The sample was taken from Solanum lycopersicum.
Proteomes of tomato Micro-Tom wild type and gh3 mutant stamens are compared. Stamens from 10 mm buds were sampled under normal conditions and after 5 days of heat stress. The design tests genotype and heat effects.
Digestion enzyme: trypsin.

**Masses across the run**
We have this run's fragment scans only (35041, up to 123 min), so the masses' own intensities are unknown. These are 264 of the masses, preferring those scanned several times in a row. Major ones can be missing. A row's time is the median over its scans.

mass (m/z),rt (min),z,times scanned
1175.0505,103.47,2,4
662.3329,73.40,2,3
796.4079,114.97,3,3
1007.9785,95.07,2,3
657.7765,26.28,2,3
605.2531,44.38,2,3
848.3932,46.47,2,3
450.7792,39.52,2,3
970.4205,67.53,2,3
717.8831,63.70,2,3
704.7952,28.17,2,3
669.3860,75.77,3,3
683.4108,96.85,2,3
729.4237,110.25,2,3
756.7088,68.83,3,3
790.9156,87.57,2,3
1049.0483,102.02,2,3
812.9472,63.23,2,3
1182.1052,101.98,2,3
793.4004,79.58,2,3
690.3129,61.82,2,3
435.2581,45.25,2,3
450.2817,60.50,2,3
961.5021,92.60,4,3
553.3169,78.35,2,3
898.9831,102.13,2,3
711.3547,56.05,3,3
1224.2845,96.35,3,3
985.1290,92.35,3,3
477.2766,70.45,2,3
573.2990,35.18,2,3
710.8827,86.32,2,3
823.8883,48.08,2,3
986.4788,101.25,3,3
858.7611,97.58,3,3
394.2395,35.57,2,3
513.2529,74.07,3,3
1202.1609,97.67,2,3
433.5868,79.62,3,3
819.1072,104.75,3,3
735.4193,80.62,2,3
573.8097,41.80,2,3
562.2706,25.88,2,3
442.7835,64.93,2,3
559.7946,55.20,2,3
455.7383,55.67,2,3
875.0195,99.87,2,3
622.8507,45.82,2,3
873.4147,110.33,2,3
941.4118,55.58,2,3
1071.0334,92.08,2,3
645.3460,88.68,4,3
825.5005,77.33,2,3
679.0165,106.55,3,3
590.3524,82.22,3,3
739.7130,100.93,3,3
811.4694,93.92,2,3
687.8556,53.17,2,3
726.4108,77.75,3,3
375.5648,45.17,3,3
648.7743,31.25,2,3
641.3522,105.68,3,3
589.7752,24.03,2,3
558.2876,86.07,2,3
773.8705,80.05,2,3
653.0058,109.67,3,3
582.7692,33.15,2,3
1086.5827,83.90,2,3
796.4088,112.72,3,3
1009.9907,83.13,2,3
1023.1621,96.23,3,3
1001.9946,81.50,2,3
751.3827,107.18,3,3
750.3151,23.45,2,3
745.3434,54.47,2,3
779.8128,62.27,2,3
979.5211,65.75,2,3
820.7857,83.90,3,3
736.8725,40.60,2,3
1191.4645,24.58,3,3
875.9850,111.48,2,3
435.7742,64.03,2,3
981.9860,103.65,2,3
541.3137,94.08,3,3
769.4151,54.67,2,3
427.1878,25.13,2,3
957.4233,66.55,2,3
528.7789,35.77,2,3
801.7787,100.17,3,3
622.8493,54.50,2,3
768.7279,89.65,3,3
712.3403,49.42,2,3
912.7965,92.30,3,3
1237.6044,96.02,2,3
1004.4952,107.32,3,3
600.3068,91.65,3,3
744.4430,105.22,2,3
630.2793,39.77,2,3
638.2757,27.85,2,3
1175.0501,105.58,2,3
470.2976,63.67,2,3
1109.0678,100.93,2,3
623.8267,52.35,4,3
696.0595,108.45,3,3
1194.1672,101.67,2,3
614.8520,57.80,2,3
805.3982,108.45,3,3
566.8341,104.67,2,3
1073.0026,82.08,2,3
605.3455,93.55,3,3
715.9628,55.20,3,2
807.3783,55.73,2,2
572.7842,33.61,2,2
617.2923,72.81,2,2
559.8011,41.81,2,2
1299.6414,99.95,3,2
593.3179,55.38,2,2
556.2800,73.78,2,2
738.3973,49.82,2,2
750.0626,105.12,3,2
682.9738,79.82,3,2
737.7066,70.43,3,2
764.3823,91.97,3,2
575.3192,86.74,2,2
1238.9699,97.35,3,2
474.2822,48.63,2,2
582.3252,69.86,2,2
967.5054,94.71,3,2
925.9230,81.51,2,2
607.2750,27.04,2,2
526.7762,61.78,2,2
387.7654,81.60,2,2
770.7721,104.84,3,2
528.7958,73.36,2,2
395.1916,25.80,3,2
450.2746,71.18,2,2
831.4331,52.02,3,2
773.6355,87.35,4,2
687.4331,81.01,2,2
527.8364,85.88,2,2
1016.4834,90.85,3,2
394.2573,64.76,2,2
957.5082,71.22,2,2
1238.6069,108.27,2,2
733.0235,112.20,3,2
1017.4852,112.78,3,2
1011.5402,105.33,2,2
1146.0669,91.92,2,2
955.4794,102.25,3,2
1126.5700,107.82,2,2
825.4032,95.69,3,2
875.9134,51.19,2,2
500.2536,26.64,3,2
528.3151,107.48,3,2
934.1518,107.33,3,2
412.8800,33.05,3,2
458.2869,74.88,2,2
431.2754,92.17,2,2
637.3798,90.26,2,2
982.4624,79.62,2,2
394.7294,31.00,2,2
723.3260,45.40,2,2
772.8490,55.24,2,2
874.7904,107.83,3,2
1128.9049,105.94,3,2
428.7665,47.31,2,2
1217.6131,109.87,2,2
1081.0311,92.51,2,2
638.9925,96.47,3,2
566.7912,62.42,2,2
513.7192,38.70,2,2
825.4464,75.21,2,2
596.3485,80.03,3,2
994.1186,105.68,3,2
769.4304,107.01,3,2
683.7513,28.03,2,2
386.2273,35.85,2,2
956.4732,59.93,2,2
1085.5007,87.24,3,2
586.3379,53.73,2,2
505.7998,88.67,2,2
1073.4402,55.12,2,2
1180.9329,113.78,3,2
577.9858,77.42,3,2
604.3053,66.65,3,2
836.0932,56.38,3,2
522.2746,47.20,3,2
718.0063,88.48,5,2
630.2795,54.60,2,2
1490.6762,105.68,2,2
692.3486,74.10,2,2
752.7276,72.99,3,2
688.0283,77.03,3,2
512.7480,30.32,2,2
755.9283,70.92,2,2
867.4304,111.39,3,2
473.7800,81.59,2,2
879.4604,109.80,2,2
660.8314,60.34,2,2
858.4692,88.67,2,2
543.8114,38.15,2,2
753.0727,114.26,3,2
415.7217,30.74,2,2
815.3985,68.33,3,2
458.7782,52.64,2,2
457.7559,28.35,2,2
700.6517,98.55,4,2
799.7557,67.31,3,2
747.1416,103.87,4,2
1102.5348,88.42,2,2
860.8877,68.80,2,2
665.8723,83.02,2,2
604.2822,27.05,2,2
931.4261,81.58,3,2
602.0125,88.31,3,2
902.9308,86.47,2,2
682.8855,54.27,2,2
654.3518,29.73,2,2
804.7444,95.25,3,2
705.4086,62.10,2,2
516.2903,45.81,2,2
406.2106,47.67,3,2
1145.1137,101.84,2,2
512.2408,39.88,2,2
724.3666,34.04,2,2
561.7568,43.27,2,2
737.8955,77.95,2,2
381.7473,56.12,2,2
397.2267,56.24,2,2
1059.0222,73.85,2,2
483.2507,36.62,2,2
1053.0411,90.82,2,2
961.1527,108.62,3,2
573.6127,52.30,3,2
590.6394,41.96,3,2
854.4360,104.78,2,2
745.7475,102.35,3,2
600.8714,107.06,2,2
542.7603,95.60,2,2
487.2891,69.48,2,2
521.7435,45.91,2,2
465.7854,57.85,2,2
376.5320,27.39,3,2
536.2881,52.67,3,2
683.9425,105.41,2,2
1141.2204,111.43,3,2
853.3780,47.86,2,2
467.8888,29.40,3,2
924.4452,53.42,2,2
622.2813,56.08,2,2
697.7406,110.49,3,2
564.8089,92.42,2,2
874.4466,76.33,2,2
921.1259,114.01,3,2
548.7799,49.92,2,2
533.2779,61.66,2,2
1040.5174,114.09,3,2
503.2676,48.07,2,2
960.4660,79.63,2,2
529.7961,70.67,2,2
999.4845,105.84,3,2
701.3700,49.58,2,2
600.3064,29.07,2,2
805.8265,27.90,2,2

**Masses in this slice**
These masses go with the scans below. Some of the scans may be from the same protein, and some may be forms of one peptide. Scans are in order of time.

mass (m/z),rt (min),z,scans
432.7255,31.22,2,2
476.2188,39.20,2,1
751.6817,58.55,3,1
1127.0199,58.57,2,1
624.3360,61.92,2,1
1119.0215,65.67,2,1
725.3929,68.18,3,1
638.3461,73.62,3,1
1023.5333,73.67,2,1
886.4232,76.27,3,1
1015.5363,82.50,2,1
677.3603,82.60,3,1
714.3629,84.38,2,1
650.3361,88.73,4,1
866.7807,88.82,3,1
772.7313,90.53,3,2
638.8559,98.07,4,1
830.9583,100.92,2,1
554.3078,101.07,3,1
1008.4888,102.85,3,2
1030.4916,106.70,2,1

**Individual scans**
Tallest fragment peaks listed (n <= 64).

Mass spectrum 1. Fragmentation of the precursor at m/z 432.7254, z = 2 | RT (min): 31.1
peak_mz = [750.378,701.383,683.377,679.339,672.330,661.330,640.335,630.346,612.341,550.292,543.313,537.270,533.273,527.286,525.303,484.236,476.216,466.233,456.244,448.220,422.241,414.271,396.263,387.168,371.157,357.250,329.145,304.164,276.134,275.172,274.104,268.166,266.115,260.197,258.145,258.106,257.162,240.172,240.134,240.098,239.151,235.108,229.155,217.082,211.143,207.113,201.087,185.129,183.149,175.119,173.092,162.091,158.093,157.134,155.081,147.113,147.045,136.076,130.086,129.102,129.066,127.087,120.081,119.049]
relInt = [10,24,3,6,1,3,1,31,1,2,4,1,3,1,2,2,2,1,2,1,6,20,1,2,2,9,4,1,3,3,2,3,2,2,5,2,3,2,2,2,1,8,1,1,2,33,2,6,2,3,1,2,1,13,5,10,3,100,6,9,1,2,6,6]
What each peak is: 127.087 [GP-CO internal] | 129.102 [y1-H2O+] | 130.086 [y1-NH3+] | 136.076 [imm. Y] | 147.113 [y1+] | 155.081 [GP internal] | 183.149 [PL-CO internal] | 207.113 [a2+] | 211.143 [PL internal] | 217.082 [SE internal] | 235.108 [b2+] | 260.197 [y2+] | 268.166 [GPL internal] | 274.104 [SEG internal] | 357.250 [y3+] | 371.157 [SEGP internal] | 396.263 [y4-H2O+] | 414.271 [y4+] | 525.303 [y5-H2O+] | 543.313 [y5+] | 612.341 [y6-H2O+] | 630.346 [y6+] | 683.377 [y7-H2O+] | 701.383 [y7+]
Proposed peptide: YASEGPLK
Estimated probability: 0.99
Lower-ranked matches: none close
Protein: Glyceraldehyde-3-phosphate dehydrogenase, cytosolic (A0A3Q7IB19)

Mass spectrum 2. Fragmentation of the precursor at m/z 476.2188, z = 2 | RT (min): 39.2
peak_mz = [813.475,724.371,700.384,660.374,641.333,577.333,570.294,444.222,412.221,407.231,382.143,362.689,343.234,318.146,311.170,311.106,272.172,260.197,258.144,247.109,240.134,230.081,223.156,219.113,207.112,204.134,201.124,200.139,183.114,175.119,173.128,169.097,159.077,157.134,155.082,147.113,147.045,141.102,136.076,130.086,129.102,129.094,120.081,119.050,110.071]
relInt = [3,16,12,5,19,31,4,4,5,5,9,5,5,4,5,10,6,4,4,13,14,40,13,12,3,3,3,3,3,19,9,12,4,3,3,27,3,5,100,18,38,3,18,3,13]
What each peak is: 129.102 [y1-H2O+] | 130.086 [y1-NH3+] | 136.076 [imm. Y] | 147.113 [y1+] | 247.109 [b2-CH4SO+] | 260.197 [y2+] | 311.106 [b2+] | 318.146 [b3-CH4SO+] | 343.234 [y3-CH4SO+] | 382.143 [b3+] | 407.231 [y3+] | 444.222 [parent-CH4SO++] | 570.294 [y4+] | 577.333 [y5-CH4SO+] | 641.333 [y5+] | 724.371 [y6-CH4SO+]
Proposed peptide: YM(ox)AYM(ox)LK
Estimated probability: 0.99
Lower-ranked matches: none close
Protein: Glyceraldehyde-3-phosphate dehydrogenase, cytosolic (A0A3Q7IB19)

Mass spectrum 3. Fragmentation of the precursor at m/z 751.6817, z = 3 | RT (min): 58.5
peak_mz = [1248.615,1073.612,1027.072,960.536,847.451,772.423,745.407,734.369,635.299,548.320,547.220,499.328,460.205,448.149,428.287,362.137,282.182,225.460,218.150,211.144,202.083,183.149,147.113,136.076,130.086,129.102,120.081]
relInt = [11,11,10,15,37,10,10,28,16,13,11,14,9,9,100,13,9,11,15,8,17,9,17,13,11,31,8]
What each peak is: 129.102 [y1-H2O+] | 130.086 [y1-NH3+] | 147.113 [y1+] | 183.149 [PL-CO internal] | 202.083 [SN internal] | 211.144 [PL internal] | 218.150 [y2+] | 282.182 [LAP internal] | 362.137 [M(ox)DV internal] | 428.287 [y4+] | 448.149 [b4+] | 499.328 [y5+] | 547.220 [b5+] | 1248.615 [y11+]
Proposed peptide: ANM(ox)DVVSNASC(cam)TTNC(cam)LAPLAK
Estimated probability: 0.90
Lower-ranked matches: none close
Protein: Glyceraldehyde-3-phosphate dehydrogenase, cytosolic (A0A3Q7IB19)

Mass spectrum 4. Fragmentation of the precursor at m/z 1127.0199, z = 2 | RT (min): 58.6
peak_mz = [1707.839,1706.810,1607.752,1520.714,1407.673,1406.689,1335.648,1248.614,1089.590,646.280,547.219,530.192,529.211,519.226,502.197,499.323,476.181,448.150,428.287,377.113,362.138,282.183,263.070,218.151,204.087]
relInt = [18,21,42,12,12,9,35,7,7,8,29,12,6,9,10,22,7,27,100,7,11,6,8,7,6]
The same neutral mass as scan 3, at another charge and at about the same time. The peaks in common include that scan's b4+, b5+, y2+, y4+, y5+ and y11+.
What each peak is: 218.151 [y2+] | 263.070 [M(ox)D internal] | 282.183 [LAP internal] | 362.138 [M(ox)DV internal] | 377.113 [NM(ox)D internal] | 428.287 [y4+] | 448.150 [b4+] | 476.181 [NM(ox)DV internal] | 499.323 [y5+] | 519.226 [a5+] | 529.211 [b5-H2O+] | 530.192 [b5-NH3+] | 547.219 [b5+] | 646.280 [b6+] | 1248.614 [y11+] | 1335.648 [y12+] | 1406.689 [y13+] | 1520.714 [y14+] | 1607.752 [y15+] | 1706.810 [y16+]
Proposed peptide: ANM(ox)DVVSNASC(cam)TTNC(cam)LAPLAK
Estimated probability: 0.99
Lower-ranked matches: none close
Protein: Glyceraldehyde-3-phosphate dehydrogenase, cytosolic (A0A3Q7IB19)

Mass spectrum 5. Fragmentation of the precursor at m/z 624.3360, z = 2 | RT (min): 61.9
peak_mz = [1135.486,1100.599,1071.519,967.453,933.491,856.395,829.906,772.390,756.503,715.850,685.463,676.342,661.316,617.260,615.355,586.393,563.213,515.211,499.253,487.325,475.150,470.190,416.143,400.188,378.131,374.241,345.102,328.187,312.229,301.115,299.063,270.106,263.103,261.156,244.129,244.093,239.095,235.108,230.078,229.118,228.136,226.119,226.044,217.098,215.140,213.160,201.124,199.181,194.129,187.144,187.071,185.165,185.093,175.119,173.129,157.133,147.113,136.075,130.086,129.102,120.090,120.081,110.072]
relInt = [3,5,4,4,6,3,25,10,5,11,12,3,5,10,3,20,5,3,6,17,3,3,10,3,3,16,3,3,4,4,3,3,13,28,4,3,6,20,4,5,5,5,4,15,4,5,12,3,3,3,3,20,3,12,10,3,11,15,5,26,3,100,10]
What each peak is: 120.081 [imm. F] | 129.102 [y1-H2O+] | 130.086 [y1-NH3+] | 147.113 [y1+] | 185.165 [VL-CO internal] | 213.160 [VL internal] | 228.136 [IN internal] | 230.078 [DN internal] | 235.108 [a2+] | 244.129 [y2-NH3+] | 261.156 [y2+] | 263.103 [b2+] | 301.115 [DNA internal] | 312.229 [VVL internal] | 345.102 [DDN internal] | 374.241 [y3+] | 378.131 [b3+] | 416.143 [DDNA internal] | 475.150 [b4-NH3+] | 487.325 [y4+] | 563.213 [b5+] | 586.393 [y5+] | 685.463 [y6+] | 756.503 [y7+] | 1100.599 [y10+]
Proposed peptide: FDDNAVVLINK
Estimated probability: 0.99
Lower-ranked matches: none close
Protein: 50S ribosomal protein L14 (A0A3Q7FUY9)

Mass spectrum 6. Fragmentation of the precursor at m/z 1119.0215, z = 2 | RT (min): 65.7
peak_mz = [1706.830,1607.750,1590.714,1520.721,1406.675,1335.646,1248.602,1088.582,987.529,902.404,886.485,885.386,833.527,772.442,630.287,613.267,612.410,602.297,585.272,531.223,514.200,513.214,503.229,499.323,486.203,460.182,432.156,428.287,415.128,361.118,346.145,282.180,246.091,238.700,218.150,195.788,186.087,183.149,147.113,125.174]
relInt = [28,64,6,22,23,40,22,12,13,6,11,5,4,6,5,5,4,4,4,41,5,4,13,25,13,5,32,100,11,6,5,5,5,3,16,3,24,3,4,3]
Relative to scan 3, this peptide measures about 15.99 Da lighter. Shared peaks include that scan's y1+, y2+, y4+, y5+ and y11+. Moved by the same mass: that scan's b4+ to 432.156, b5+ to 531.223.
What each peak is: 147.113 [y1+] | 186.087 [b2+] | 218.150 [y2+] | 246.091 [NM internal] | 282.180 [LAP internal] | 346.145 [MDV internal] | 361.118 [NMD internal] | 415.128 [b4-NH3+] | 428.287 [y4+] | 432.156 [b4+] | 499.323 [y5+] | 503.229 [a5+] | 513.214 [b5-H2O+] | 514.200 [b5-NH3+] | 531.223 [b5+] | 602.297 [a6+] | 612.410 [y6+] | 613.267 [b6-NH3+] | 630.287 [b6+] | 772.442 [y7+] | 886.485 [y8+] | 902.404 [b9+] | 987.529 [y9+] | 1088.582 [y10+] | 1248.602 [y11+] | 1335.646 [y12+] | 1406.675 [y13+] | 1520.721 [y14+] | 1590.714 [y15-NH3+] | 1607.750 [y15+] | 1706.830 [y16+]
Proposed peptide: ANMDVVSNASC(cam)TTNC(cam)LAPLAK
Estimated probability: 0.99
Lower-ranked matches: none close
Protein: Glyceraldehyde-3-phosphate dehydrogenase, cytosolic (A0A3Q7IB19)

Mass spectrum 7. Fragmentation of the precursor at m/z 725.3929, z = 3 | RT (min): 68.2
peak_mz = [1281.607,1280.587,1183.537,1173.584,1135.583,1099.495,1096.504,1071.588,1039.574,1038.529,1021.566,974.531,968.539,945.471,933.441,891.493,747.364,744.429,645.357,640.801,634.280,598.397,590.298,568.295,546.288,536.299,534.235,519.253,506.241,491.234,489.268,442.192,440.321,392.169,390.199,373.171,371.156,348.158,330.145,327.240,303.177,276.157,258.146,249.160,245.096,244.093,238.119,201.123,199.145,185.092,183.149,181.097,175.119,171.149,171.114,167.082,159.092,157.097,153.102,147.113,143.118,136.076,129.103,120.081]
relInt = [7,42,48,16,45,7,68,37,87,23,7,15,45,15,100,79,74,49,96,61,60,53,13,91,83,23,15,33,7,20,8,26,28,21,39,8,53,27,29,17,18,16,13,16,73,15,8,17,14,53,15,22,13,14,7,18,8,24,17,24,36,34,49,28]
What each peak is: 120.081 [imm. F] | 129.103 [y1-H2O+] | 147.113 [y1+] | 258.146 [y2-H2O+] | 276.157 [y2+] | 327.240 [b3+] | 371.156 [PSAD internal] | 373.171 [y3-NH3+] | 390.199 [y3+] | 440.321 [b4+] | 442.192 [PSADA internal] | 489.268 [y4+] | 491.234 [PM(ox)FV internal] | 536.299 [y10-CH4SO++] | 546.288 [y5+] | 568.295 [y10++] | 590.298 [PM(ox)FVV internal] | 598.397 [b6+] | 645.357 [y6+] | 744.429 [y7+] | 891.493 [y8+] | 968.539 [b10+] | 974.531 [y9-CH4SO+] | 1021.566 [b11-H2O+] | 1038.529 [y9+] | 1039.574 [b11+] | 1071.588 [y10-CH4SO+] | 1135.583 [y10+]
Proposed peptide: KVVISAPSADAPM(ox)FVVGVNEK
Estimated probability: 0.90
Lower-ranked matches: none close
Protein: Glyceraldehyde-3-phosphate dehydrogenase, cytosolic (A0A3Q7IB19)

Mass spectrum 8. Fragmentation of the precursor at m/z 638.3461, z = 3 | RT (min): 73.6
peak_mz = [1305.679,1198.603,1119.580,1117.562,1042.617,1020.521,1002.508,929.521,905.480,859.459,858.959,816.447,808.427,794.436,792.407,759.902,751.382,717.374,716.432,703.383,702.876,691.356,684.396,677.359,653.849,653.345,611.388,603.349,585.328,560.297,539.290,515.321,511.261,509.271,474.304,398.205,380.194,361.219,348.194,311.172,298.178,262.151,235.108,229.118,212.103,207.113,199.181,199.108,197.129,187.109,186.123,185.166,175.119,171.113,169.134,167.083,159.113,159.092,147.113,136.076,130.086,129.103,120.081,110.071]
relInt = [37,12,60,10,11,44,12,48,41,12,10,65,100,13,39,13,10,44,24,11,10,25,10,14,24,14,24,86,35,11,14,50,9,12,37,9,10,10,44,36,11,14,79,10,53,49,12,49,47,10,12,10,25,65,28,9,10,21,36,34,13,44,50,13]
What each peak is: 129.103 [y1-H2O+] | 130.086 [y1-NH3+] | 147.113 [y1+] | 169.134 [a2+] | 197.129 [b2+] | 298.178 [b3+] | 311.172 [PNV internal] | 398.205 [PNVS internal] | 509.271 [b5+] | 539.290 [y14+++] | 560.297 [y9++] | 653.345 [y11++] | 677.359 [b7-H2O+] | 691.356 [y5+] | 702.876 [y12++] | 703.383 [y12++ M+1] | 751.382 [y13-NH3++] | 759.902 [y13++] | 792.407 [y6+] | 794.436 [b8+] | 808.427 [y14++] | 858.959 [y15++] | 859.459 [y15++ M+1] | 905.480 [y7+] | 1002.508 [y8-H2O+] | 1020.521 [y8+] | 1119.580 [y9+] | 1305.679 [y11+]
Proposed peptide: VPTPNVSVVDLTC(cam)RLDK
Estimated probability: 0.99
Lower-ranked matches: none close
Protein: Glyceraldehyde-3-phosphate dehydrogenase, cytosolic (A0A3Q7IB19)

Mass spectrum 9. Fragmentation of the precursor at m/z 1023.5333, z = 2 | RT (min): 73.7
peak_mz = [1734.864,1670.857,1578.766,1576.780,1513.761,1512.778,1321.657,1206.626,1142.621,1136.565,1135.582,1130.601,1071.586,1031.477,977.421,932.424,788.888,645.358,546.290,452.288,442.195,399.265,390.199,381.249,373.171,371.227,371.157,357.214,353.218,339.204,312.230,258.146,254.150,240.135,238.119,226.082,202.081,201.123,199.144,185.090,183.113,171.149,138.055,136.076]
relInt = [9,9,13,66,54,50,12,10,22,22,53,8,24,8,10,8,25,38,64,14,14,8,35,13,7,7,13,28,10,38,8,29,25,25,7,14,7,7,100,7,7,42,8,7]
Relative to scan 7, this peptide measures about 128.10 Da lighter. Shared peaks include scan 7's y3+, y5+, y6+ and y10+.
What each peak is: 171.149 [a2+] | 183.113 [IS-H2O internal] | 199.144 [b2+] | 201.123 [IS internal] | 258.146 [y2-H2O+] | 312.230 [b3+] | 371.157 [PSAD internal] | 373.171 [y3-NH3+] | 381.249 [b4-H2O+] | 390.199 [y3+] | 399.265 [b4+] | 442.195 [PSADA internal] | 452.288 [b5-H2O+] | 546.290 [y5+] | 645.358 [y6+] | 788.888 [y15++] | 1071.586 [y10-CH4SO+] | 1135.582 [y10+] | 1142.621 [y11-CH4SO+] | 1206.626 [y11+] | 1321.657 [y12+] | 1512.778 [y15-CH4SO+] | 1576.780 [y15+] | 1734.864 [y17+]
Proposed peptide: VVISAPSADAPM(ox)FVVGVNEK
Estimated probability: 0.99
Lower-ranked matches: none close
Protein: Glyceraldehyde-3-phosphate dehydrogenase, cytosolic (A0A3Q7IB19)

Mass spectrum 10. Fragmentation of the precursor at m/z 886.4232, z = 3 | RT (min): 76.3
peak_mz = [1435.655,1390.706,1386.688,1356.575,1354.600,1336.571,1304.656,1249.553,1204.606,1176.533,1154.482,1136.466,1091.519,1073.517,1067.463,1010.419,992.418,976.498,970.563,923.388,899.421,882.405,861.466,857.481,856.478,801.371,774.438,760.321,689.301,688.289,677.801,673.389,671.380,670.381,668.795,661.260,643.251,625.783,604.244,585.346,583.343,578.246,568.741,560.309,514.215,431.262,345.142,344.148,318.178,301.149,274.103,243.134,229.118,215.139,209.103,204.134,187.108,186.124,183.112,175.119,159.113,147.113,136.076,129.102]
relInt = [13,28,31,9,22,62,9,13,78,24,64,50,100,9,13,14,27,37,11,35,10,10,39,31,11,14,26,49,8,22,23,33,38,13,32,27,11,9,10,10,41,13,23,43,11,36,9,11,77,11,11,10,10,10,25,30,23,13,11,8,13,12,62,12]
What each peak is: 129.102 [y1-H2O+] | 136.076 [imm. Y] | 147.113 [y1+] | 186.124 [y2-H2O+] | 187.108 [y2-NH3+] | 204.134 [y2+] | 215.139 [TL internal] | 229.118 [LD internal] | 243.134 [LE internal] | 301.149 [y3-NH3+] | 318.178 [y3+] | 344.148 [LDD internal] | 431.262 [y4+] | 560.309 [y5+] | 568.741 [b11-H2O++] | 604.244 [b5+] | 643.251 [b6-H2O+] | 661.260 [b6+] | 668.795 [b13-H2O++] | 673.389 [y6+] | 677.801 [b13++] | 760.321 [b7+] | 774.438 [y7+] | 861.466 [y8+] | 923.388 [b8+] | 976.498 [y9+] | 992.418 [b9-H2O+] | 1010.419 [b9+] | 1073.517 [y10-H2O+] | 1091.519 [y10+] | 1136.466 [b11-H2O+] | 1154.482 [b11+] | 1204.606 [y11+] | 1249.553 [b12-H2O+] | 1336.571 [b13-H2O+] | 1354.600 [b13+] | 1390.706 [y13+] | 1435.655 [b14-H2O+]
Proposed peptide: YDSTHGVYSGSISVLDDSTLEINGK
Estimated probability: 0.99
Lower-ranked matches: none close
Protein: Glyceraldehyde-3-phosphate dehydrogenase, cytosolic (A0A3Q7IB19)

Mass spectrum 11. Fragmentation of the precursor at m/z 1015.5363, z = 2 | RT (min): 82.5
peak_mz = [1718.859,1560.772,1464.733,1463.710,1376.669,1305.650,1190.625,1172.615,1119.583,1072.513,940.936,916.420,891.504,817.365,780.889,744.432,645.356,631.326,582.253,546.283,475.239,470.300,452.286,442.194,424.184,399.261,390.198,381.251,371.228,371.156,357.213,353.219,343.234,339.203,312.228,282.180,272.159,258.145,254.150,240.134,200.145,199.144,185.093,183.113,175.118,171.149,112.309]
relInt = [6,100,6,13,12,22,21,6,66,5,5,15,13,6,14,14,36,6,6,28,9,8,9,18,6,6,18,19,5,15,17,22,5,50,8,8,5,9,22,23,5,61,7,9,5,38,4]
Relative to scan 9, this peptide measures about 15.99 Da lighter. Shared peaks include scan 9's b2+, b3+, b4+, y3+, y5+ and y6+. Moved by the same mass, divided by the ion's charge: that scan's y10+ to 1119.583, y11+ to 1190.625, y12+ to 1305.650, y15+ to 1560.772, y15++ to 780.889.
What each peak is: 171.149 [a2+] | 185.093 [PS internal] | 199.144 [b2+] | 254.150 [ISA-H2O internal] | 258.145 [y2-H2O+] | 272.159 [ISA internal] | 312.228 [b3+] | 371.156 [PSAD internal] | 371.228 [VISA internal] | 381.251 [b4-H2O+] | 390.198 [y3+] | 399.261 [b4+] | 442.194 [PSADA internal] | 452.286 [b5-H2O+] | 470.300 [b5+] | 475.239 [PMFV internal] | 546.283 [y5+] | 631.326 [PMFVVG internal] | 645.356 [y6+] | 744.432 [y7+] | 780.889 [y15++] | 891.504 [y8+] | 1119.583 [y10+] | 1172.615 [y11-H2O+] | 1190.625 [y11+] | 1305.650 [y12+] | 1376.669 [y13+] | 1463.710 [y14+] | 1560.772 [y15+] | 1718.859 [y17+]
Proposed peptide: VVISAPSADAPMFVVGVNEK
Estimated probability: 0.99
Lower-ranked matches: none close
Protein: Glyceraldehyde-3-phosphate dehydrogenase, cytosolic (A0A3Q7IB19)

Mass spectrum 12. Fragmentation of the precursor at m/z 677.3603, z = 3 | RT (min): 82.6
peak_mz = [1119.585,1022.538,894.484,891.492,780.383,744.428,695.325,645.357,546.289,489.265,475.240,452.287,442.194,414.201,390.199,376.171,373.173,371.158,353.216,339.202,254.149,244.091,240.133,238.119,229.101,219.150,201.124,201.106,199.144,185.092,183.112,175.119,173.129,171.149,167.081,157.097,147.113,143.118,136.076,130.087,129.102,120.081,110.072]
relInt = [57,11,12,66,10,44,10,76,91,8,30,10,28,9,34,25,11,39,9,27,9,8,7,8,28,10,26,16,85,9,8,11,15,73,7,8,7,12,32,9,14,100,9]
The same neutral mass as scan 11, at another charge and at about the same time. Recurring here: that scan's b2+, y3+, y5+, y6+, y7+, y8+ and y10+.
What each peak is: 120.081 [imm. F] | 129.102 [y1-H2O+] | 130.087 [y1-NH3+] | 147.113 [y1+] | 157.097 [VG internal] | 167.081 [PS-H2O internal] | 171.149 [a2+] | 173.129 [IS-CO internal] | 183.112 [IS-H2O internal] | 185.092 [PS internal] | 199.144 [b2+] | 201.106 [PM-CO internal] | 201.124 [IS internal] | 229.101 [PM internal] | 244.091 [NE internal] | 371.158 [PSAD internal] | 373.173 [y3-NH3+] | 376.171 [PMF internal] | 390.199 [y3+] | 442.194 [PSADA internal] | 452.287 [b5-H2O+] | 475.240 [PMFV internal] | 489.265 [y4+] | 546.289 [y5+] | 645.357 [y6+] | 744.428 [y7+] | 891.492 [y8+] | 1022.538 [y9+] | 1119.585 [y10+]
Proposed peptide: VVISAPSADAPMFVVGVNEK
Estimated probability: 0.99
Lower-ranked matches: none close
Protein: Glyceraldehyde-3-phosphate dehydrogenase, cytosolic (A0A3Q7IB19)

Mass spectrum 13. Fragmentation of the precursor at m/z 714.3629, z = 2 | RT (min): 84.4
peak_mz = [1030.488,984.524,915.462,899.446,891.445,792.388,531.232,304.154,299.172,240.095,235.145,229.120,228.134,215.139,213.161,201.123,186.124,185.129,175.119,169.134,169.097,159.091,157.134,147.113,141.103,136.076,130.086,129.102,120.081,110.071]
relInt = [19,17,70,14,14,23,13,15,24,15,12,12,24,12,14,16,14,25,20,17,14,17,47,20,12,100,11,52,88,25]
What each peak is: 129.102 [y1-H2O+] | 130.086 [y1-NH3+] | 147.113 [y1+] | 157.134 [a2+] | 159.091 [imm. W] | 185.129 [b2+] | 186.124 [y2-H2O+] | 299.172 [b3+] | 915.462 [y8+] | 1030.488 [y9+]
Proposed peptide: ALNVDPEDWLAGK
Estimated probability: 0.90
Lower-ranked matches: none close
Protein: Short-chain dehydrogenase/reductase (A0A3Q7JQ28)

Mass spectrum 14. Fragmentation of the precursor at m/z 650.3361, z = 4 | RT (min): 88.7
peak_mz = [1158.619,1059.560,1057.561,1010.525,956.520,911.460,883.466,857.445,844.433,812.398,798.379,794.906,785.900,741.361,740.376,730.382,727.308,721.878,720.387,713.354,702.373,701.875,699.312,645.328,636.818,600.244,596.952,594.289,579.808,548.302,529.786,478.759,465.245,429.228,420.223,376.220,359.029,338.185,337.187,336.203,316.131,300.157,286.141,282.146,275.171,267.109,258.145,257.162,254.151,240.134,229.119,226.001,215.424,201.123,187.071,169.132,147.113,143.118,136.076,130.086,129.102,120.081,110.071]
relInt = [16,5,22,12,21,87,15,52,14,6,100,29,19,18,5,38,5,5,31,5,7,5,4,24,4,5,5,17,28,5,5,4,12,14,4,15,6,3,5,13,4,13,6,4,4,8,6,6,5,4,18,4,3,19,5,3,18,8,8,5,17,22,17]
What each peak is: 110.071 [imm. H] | 120.081 [imm. F] | 129.102 [y1-H2O+] | 130.086 [y1-NH3+] | 147.113 [y1+] | 187.071 [EG internal] | 201.123 [TV internal] | 229.119 [VE internal] | 257.162 [y2-H2O+] | 258.145 [y2-NH3+] | 267.109 [HE internal] | 275.171 [y2+] | 282.146 [EGL-H2O internal] | 286.141 [VEG internal] | 300.157 [EGL internal] | 336.203 [b3+] | 376.220 [y3+] | 420.223 [y8-H2O++] | 429.228 [y8++] | 465.245 [b4+] | 478.759 [y9++] | 548.302 [y5+] | 579.808 [y11++] | 594.289 [b5+] | 636.818 [y12-NH3++] | 645.328 [y12++] | 701.875 [y13++] | 702.373 [y7-H2O+] | 720.387 [y7+] | 721.878 [y14-NH3++] | 730.382 [y14++] | 741.361 [b6+] | 785.900 [y15-H2O++] | 794.906 [y15++] | 798.379 [b7+] | 844.433 [y16++] | 857.445 [y8+] | 883.466 [a8+] | 911.460 [b8+] | 956.520 [y9+] | 1010.525 [b9+] | 1057.561 [y10+] | 1158.619 [y11+]
Proposed peptide: VVHEEFGIVEGLMTTVHATTATQK
Estimated probability: 0.99
Lower-ranked matches: none close
Protein: Glyceraldehyde-3-phosphate dehydrogenase, cytosolic (A0A3Q7IB19)

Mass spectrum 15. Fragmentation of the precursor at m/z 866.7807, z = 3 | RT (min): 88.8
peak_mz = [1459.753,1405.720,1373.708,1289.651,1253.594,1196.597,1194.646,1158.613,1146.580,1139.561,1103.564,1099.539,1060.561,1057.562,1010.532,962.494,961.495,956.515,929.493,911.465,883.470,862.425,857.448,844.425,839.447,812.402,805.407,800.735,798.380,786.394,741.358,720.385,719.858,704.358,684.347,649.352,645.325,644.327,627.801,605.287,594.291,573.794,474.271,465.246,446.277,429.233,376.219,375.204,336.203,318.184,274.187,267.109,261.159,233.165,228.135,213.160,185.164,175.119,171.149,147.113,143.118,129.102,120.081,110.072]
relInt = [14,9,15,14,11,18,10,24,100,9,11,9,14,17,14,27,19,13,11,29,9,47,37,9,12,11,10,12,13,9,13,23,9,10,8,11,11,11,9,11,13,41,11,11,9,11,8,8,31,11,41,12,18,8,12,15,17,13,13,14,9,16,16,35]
The same neutral mass as scan 14, at another charge and at about the same time. Recurring here: scan 14's y1+, y3+, y7+, y8+, y9+, y10+, y11+ and y12++.
What each peak is: 110.072 [imm. H] | 120.081 [imm. F] | 129.102 [y1-H2O+] | 147.113 [y1+] | 171.149 [a2+] | 185.164 [IV-CO internal] | 213.160 [IV internal] | 267.109 [HE internal] | 336.203 [b3+] | 376.219 [y3+] | 465.246 [b4+] | 594.291 [b5+] | 645.325 [y12++] | 649.352 [y6+] | 720.385 [y7+] | 741.358 [b6+] | 786.394 [y15-NH3++] | 798.380 [b7+] | 800.735 [y22+++] | 857.448 [y8+] | 883.470 [a8+] | 911.465 [b8+] | 929.493 [y18++] | 956.515 [y9+] | 1010.532 [b9+] | 1057.562 [y10+] | 1139.561 [b10+] | 1158.613 [y11+] | 1196.597 [b11+] | 1289.651 [y12+] | 1459.753 [y14+]
Proposed peptide: VVHEEFGIVEGLMTTVHATTATQK
Estimated probability: 0.99
Lower-ranked matches: none close
Protein: Glyceraldehyde-3-phosphate dehydrogenase, cytosolic (A0A3Q7IB19)

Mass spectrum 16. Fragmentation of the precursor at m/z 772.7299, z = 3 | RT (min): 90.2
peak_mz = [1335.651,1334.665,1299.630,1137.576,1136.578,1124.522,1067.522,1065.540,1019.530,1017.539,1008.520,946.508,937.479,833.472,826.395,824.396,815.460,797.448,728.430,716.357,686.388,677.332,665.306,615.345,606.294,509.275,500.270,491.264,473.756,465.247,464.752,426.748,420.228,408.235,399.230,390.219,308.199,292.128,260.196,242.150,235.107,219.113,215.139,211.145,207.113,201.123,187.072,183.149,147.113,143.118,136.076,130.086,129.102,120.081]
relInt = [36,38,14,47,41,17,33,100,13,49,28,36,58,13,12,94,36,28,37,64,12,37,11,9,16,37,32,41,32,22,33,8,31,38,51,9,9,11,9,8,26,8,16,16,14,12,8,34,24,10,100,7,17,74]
What each peak is: no assignments
Proposed peptide: unknown

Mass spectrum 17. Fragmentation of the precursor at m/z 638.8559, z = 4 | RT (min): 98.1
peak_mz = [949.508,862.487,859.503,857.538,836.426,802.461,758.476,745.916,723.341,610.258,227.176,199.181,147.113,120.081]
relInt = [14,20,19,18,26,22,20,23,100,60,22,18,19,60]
What each peak is: 120.081 [imm. F] | 147.113 [y1+] | 199.181 [II-CO internal] | 227.176 [II internal] | 610.258 [b7+] | 723.341 [b8+] | 745.916 [y13++] | 758.476 [y7+] | 802.461 [y14++] | 836.426 [b9+] | 857.538 [y8+] | 949.508 [b10+]
Proposed peptide: AHTDAGGIILLFQDDKVSGLQLLK
Estimated probability: 0.90
Lower-ranked matches: none close
Protein: 1-aminocyclopropane-1-carboxylate oxidase 4 (ACO4, P24157) (or a close relative)

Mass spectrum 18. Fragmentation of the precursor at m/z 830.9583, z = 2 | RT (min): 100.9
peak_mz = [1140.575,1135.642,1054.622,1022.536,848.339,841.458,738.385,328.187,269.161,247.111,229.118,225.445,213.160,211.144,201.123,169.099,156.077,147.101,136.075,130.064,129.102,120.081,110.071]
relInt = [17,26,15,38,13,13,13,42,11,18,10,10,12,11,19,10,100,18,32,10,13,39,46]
What each peak is: 110.071 [imm. H] | 156.077 [y1+] | 201.123 [SI internal] | 213.160 [b2+] | 229.118 [LD internal] | 269.161 [y2+] | 328.187 [b3+] | 841.458 [y8+] | 1022.536 [b9+]
Proposed peptide: VLDLIEHMALVASIH
Estimated probability: 0.90
Lower-ranked matches: none close
Protein: Glyceraldehyde-3-phosphate dehydrogenase, cytosolic (A0A3Q7IB19)

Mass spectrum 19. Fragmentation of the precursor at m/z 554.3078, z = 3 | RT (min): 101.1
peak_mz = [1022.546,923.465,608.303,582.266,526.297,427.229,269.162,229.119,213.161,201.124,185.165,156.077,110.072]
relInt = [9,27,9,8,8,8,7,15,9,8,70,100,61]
The same neutral mass as scan 18, at another charge and at about the same time. The peaks in common include that scan's b2+, b9+, y1+ and y2+.
What each peak is: 110.072 [imm. H] | 156.077 [y1+] | 185.165 [a2+] | 201.124 [SI internal] | 213.161 [b2+] | 229.119 [LD internal] | 269.162 [y2+] | 427.229 [y4+] | 526.297 [y5+] | 1022.546 [b9+]
Proposed peptide: VLDLIEHMALVASIH
Estimated probability: 0.90
Lower-ranked matches: none close
Protein: Glyceraldehyde-3-phosphate dehydrogenase, cytosolic (A0A3Q7IB19)

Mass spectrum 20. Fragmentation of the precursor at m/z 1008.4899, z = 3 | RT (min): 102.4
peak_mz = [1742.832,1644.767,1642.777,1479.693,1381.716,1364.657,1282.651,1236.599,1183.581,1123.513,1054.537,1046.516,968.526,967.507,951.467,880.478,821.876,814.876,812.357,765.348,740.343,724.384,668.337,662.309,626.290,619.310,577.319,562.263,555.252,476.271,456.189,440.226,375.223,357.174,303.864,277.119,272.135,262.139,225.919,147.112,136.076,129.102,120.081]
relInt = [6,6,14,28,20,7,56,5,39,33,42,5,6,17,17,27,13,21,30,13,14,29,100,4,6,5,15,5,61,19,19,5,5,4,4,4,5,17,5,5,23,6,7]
What each peak is: 120.081 [imm. F] | 129.102 [y1-H2O+] | 136.076 [imm. Y] | 147.112 [y1+] | 262.139 [y2+] | 272.135 [b2+] | 357.174 [DLGA internal] | 375.223 [y3+] | 440.226 [b4+] | 456.189 [PWGD internal] | 476.271 [y4+] | 555.252 [b5+] | 562.263 [b10++] | 577.319 [y5+] | 626.290 [PWGDLG internal] | 668.337 [b6+] | 724.384 [y6+] | 740.343 [b14++] | 821.876 [b15++] | 880.478 [y8+] | 951.467 [b8+] | 967.507 [y9+] | 1054.537 [y10+] | 1123.513 [b10+] | 1183.581 [y11+] | 1236.599 [b11+] | 1282.651 [y12+] | 1364.657 [b13+] | 1381.716 [y13+] | 1479.693 [b14+]
Proposed peptide: RDPADIPWGDLGADYVVESSGVFTTIDK
Estimated probability: 0.99
Lower-ranked matches: none close
Protein: Glyceraldehyde-3-phosphate dehydrogenase, cytosolic (A0A3Q7IB19)

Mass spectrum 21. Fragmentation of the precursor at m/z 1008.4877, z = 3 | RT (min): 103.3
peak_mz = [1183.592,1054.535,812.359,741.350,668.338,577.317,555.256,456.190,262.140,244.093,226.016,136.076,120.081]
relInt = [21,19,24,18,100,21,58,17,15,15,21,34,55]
Same precursor as scan 20. The peaks in common include that scan's b5+, b6+, y2+, y5+, y10+ and y11+.
What each peak is: 120.081 [imm. F] | 136.076 [imm. Y] | 244.093 [GAD internal] | 262.140 [y2+] | 456.190 [PWGD internal] | 555.256 [b5+] | 577.317 [y5+] | 668.338 [b6+] | 1054.535 [y10+] | 1183.592 [y11+]
Proposed peptide: RDPADIPWGDLGADYVVESSGVFTTIDK
Estimated probability: 0.60
Lower-ranked matches: other [0.40]
Protein: Glyceraldehyde-3-phosphate dehydrogenase, cytosolic (A0A3Q7IB19), if the peptide is right

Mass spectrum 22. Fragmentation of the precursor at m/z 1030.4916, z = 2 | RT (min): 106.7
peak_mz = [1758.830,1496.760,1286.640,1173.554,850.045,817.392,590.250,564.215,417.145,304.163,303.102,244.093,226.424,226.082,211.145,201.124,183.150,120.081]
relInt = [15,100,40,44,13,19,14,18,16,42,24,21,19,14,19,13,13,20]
What each peak is: 120.081 [imm. F] | 183.150 [PI-CO internal] | 211.145 [PI internal] | 226.082 [EN-H2O internal] | 244.093 [EN internal] | 303.102 [b2+] | 304.163 [y2+] | 417.145 [b3+] | 564.215 [b4+] | 590.250 [y5+] | 1173.554 [y10+] | 1286.640 [y11+]
Proposed peptide: (ac)-MENFPIINLENLNGDER
Estimated probability: 0.99
Lower-ranked matches: none close
Protein: 1-aminocyclopropane-1-carboxylate oxidase 4 (ACO4, P24157)

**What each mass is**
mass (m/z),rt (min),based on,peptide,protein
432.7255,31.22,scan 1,YASEGPLK,"Glyceraldehyde-3-phosphate dehydrogenase, cytosolic (A0A3Q7IB19)"
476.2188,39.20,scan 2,YM(ox)AYM(ox)LK,"Glyceraldehyde-3-phosphate dehydrogenase, cytosolic (A0A3Q7IB19)"
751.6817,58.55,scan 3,ANM(ox)DVVSNASC(cam)TTNC(cam)LAPLAK,"Glyceraldehyde-3-phosphate dehydrogenase, cytosolic (A0A3Q7IB19)"
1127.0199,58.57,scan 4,ANM(ox)DVVSNASC(cam)TTNC(cam)LAPLAK,"Glyceraldehyde-3-phosphate dehydrogenase, cytosolic (A0A3Q7IB19)"
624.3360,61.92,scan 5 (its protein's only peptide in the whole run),FDDNAVVLINK,50S ribosomal protein L14 (A0A3Q7FUY9) (rests on one peptide)
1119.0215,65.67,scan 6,ANMDVVSNASC(cam)TTNC(cam)LAPLAK,"Glyceraldehyde-3-phosphate dehydrogenase, cytosolic (A0A3Q7IB19)"
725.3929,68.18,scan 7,KVVISAPSADAPM(ox)FVVGVNEK,"Glyceraldehyde-3-phosphate dehydrogenase, cytosolic (A0A3Q7IB19)"
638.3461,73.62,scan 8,VPTPNVSVVDLTC(cam)RLDK,"Glyceraldehyde-3-phosphate dehydrogenase, cytosolic (A0A3Q7IB19)"
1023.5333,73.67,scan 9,VVISAPSADAPM(ox)FVVGVNEK,"Glyceraldehyde-3-phosphate dehydrogenase, cytosolic (A0A3Q7IB19)"
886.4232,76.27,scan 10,YDSTHGVYSGSISVLDDSTLEINGK,"Glyceraldehyde-3-phosphate dehydrogenase, cytosolic (A0A3Q7IB19)"
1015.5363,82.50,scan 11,VVISAPSADAPMFVVGVNEK,"Glyceraldehyde-3-phosphate dehydrogenase, cytosolic (A0A3Q7IB19)"
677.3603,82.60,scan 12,VVISAPSADAPMFVVGVNEK,"Glyceraldehyde-3-phosphate dehydrogenase, cytosolic (A0A3Q7IB19)"
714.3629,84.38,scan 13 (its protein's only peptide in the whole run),ALNVDPEDWLAGK,Short-chain dehydrogenase/reductase (A0A3Q7JQ28) (rests on one peptide)
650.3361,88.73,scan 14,VVHEEFGIVEGLMTTVHATTATQK,"Glyceraldehyde-3-phosphate dehydrogenase, cytosolic (A0A3Q7IB19)"
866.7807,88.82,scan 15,VVHEEFGIVEGLMTTVHATTATQK,"Glyceraldehyde-3-phosphate dehydrogenase, cytosolic (A0A3Q7IB19)"
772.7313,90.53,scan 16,unknown,-
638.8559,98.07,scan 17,AHTDAGGIILLFQDDKVSGLQLLK,ACO4 (or a close relative)
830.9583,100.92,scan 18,VLDLIEHMALVASIH,"Glyceraldehyde-3-phosphate dehydrogenase, cytosolic (A0A3Q7IB19)"
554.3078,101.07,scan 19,VLDLIEHMALVASIH,"Glyceraldehyde-3-phosphate dehydrogenase, cytosolic (A0A3Q7IB19)"
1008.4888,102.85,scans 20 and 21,RDPADIPWGDLGADYVVESSGVFTTIDK,"Glyceraldehyde-3-phosphate dehydrogenase, cytosolic (A0A3Q7IB19)"
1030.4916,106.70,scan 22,(ac)-MENFPIINLENLNGDER,ACO4

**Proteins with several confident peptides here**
- Scans 1, 2, 3, 4, 6, 7, 8, 9, 10, 11, 12, 14, 15, 18, 19 and 20: 10 peptides of Glyceraldehyde-3-phosphate dehydrogenase, cytosolic (A0A3Q7IB19). These scans cover residues 629-660, 668-695, 706-726, 730-774, 823-839, 852-859 and 912-926 of its 926 residues. Scan 21 may belong here too.
- Scans 17 and 22: 2 peptides of 1-aminocyclopropane-1-carboxylate oxidase 4 (ACO4, P24157). These scans cover residues 1-17 and 176-199 of its 316 residues. 1 of the peptides could also come from a close relative.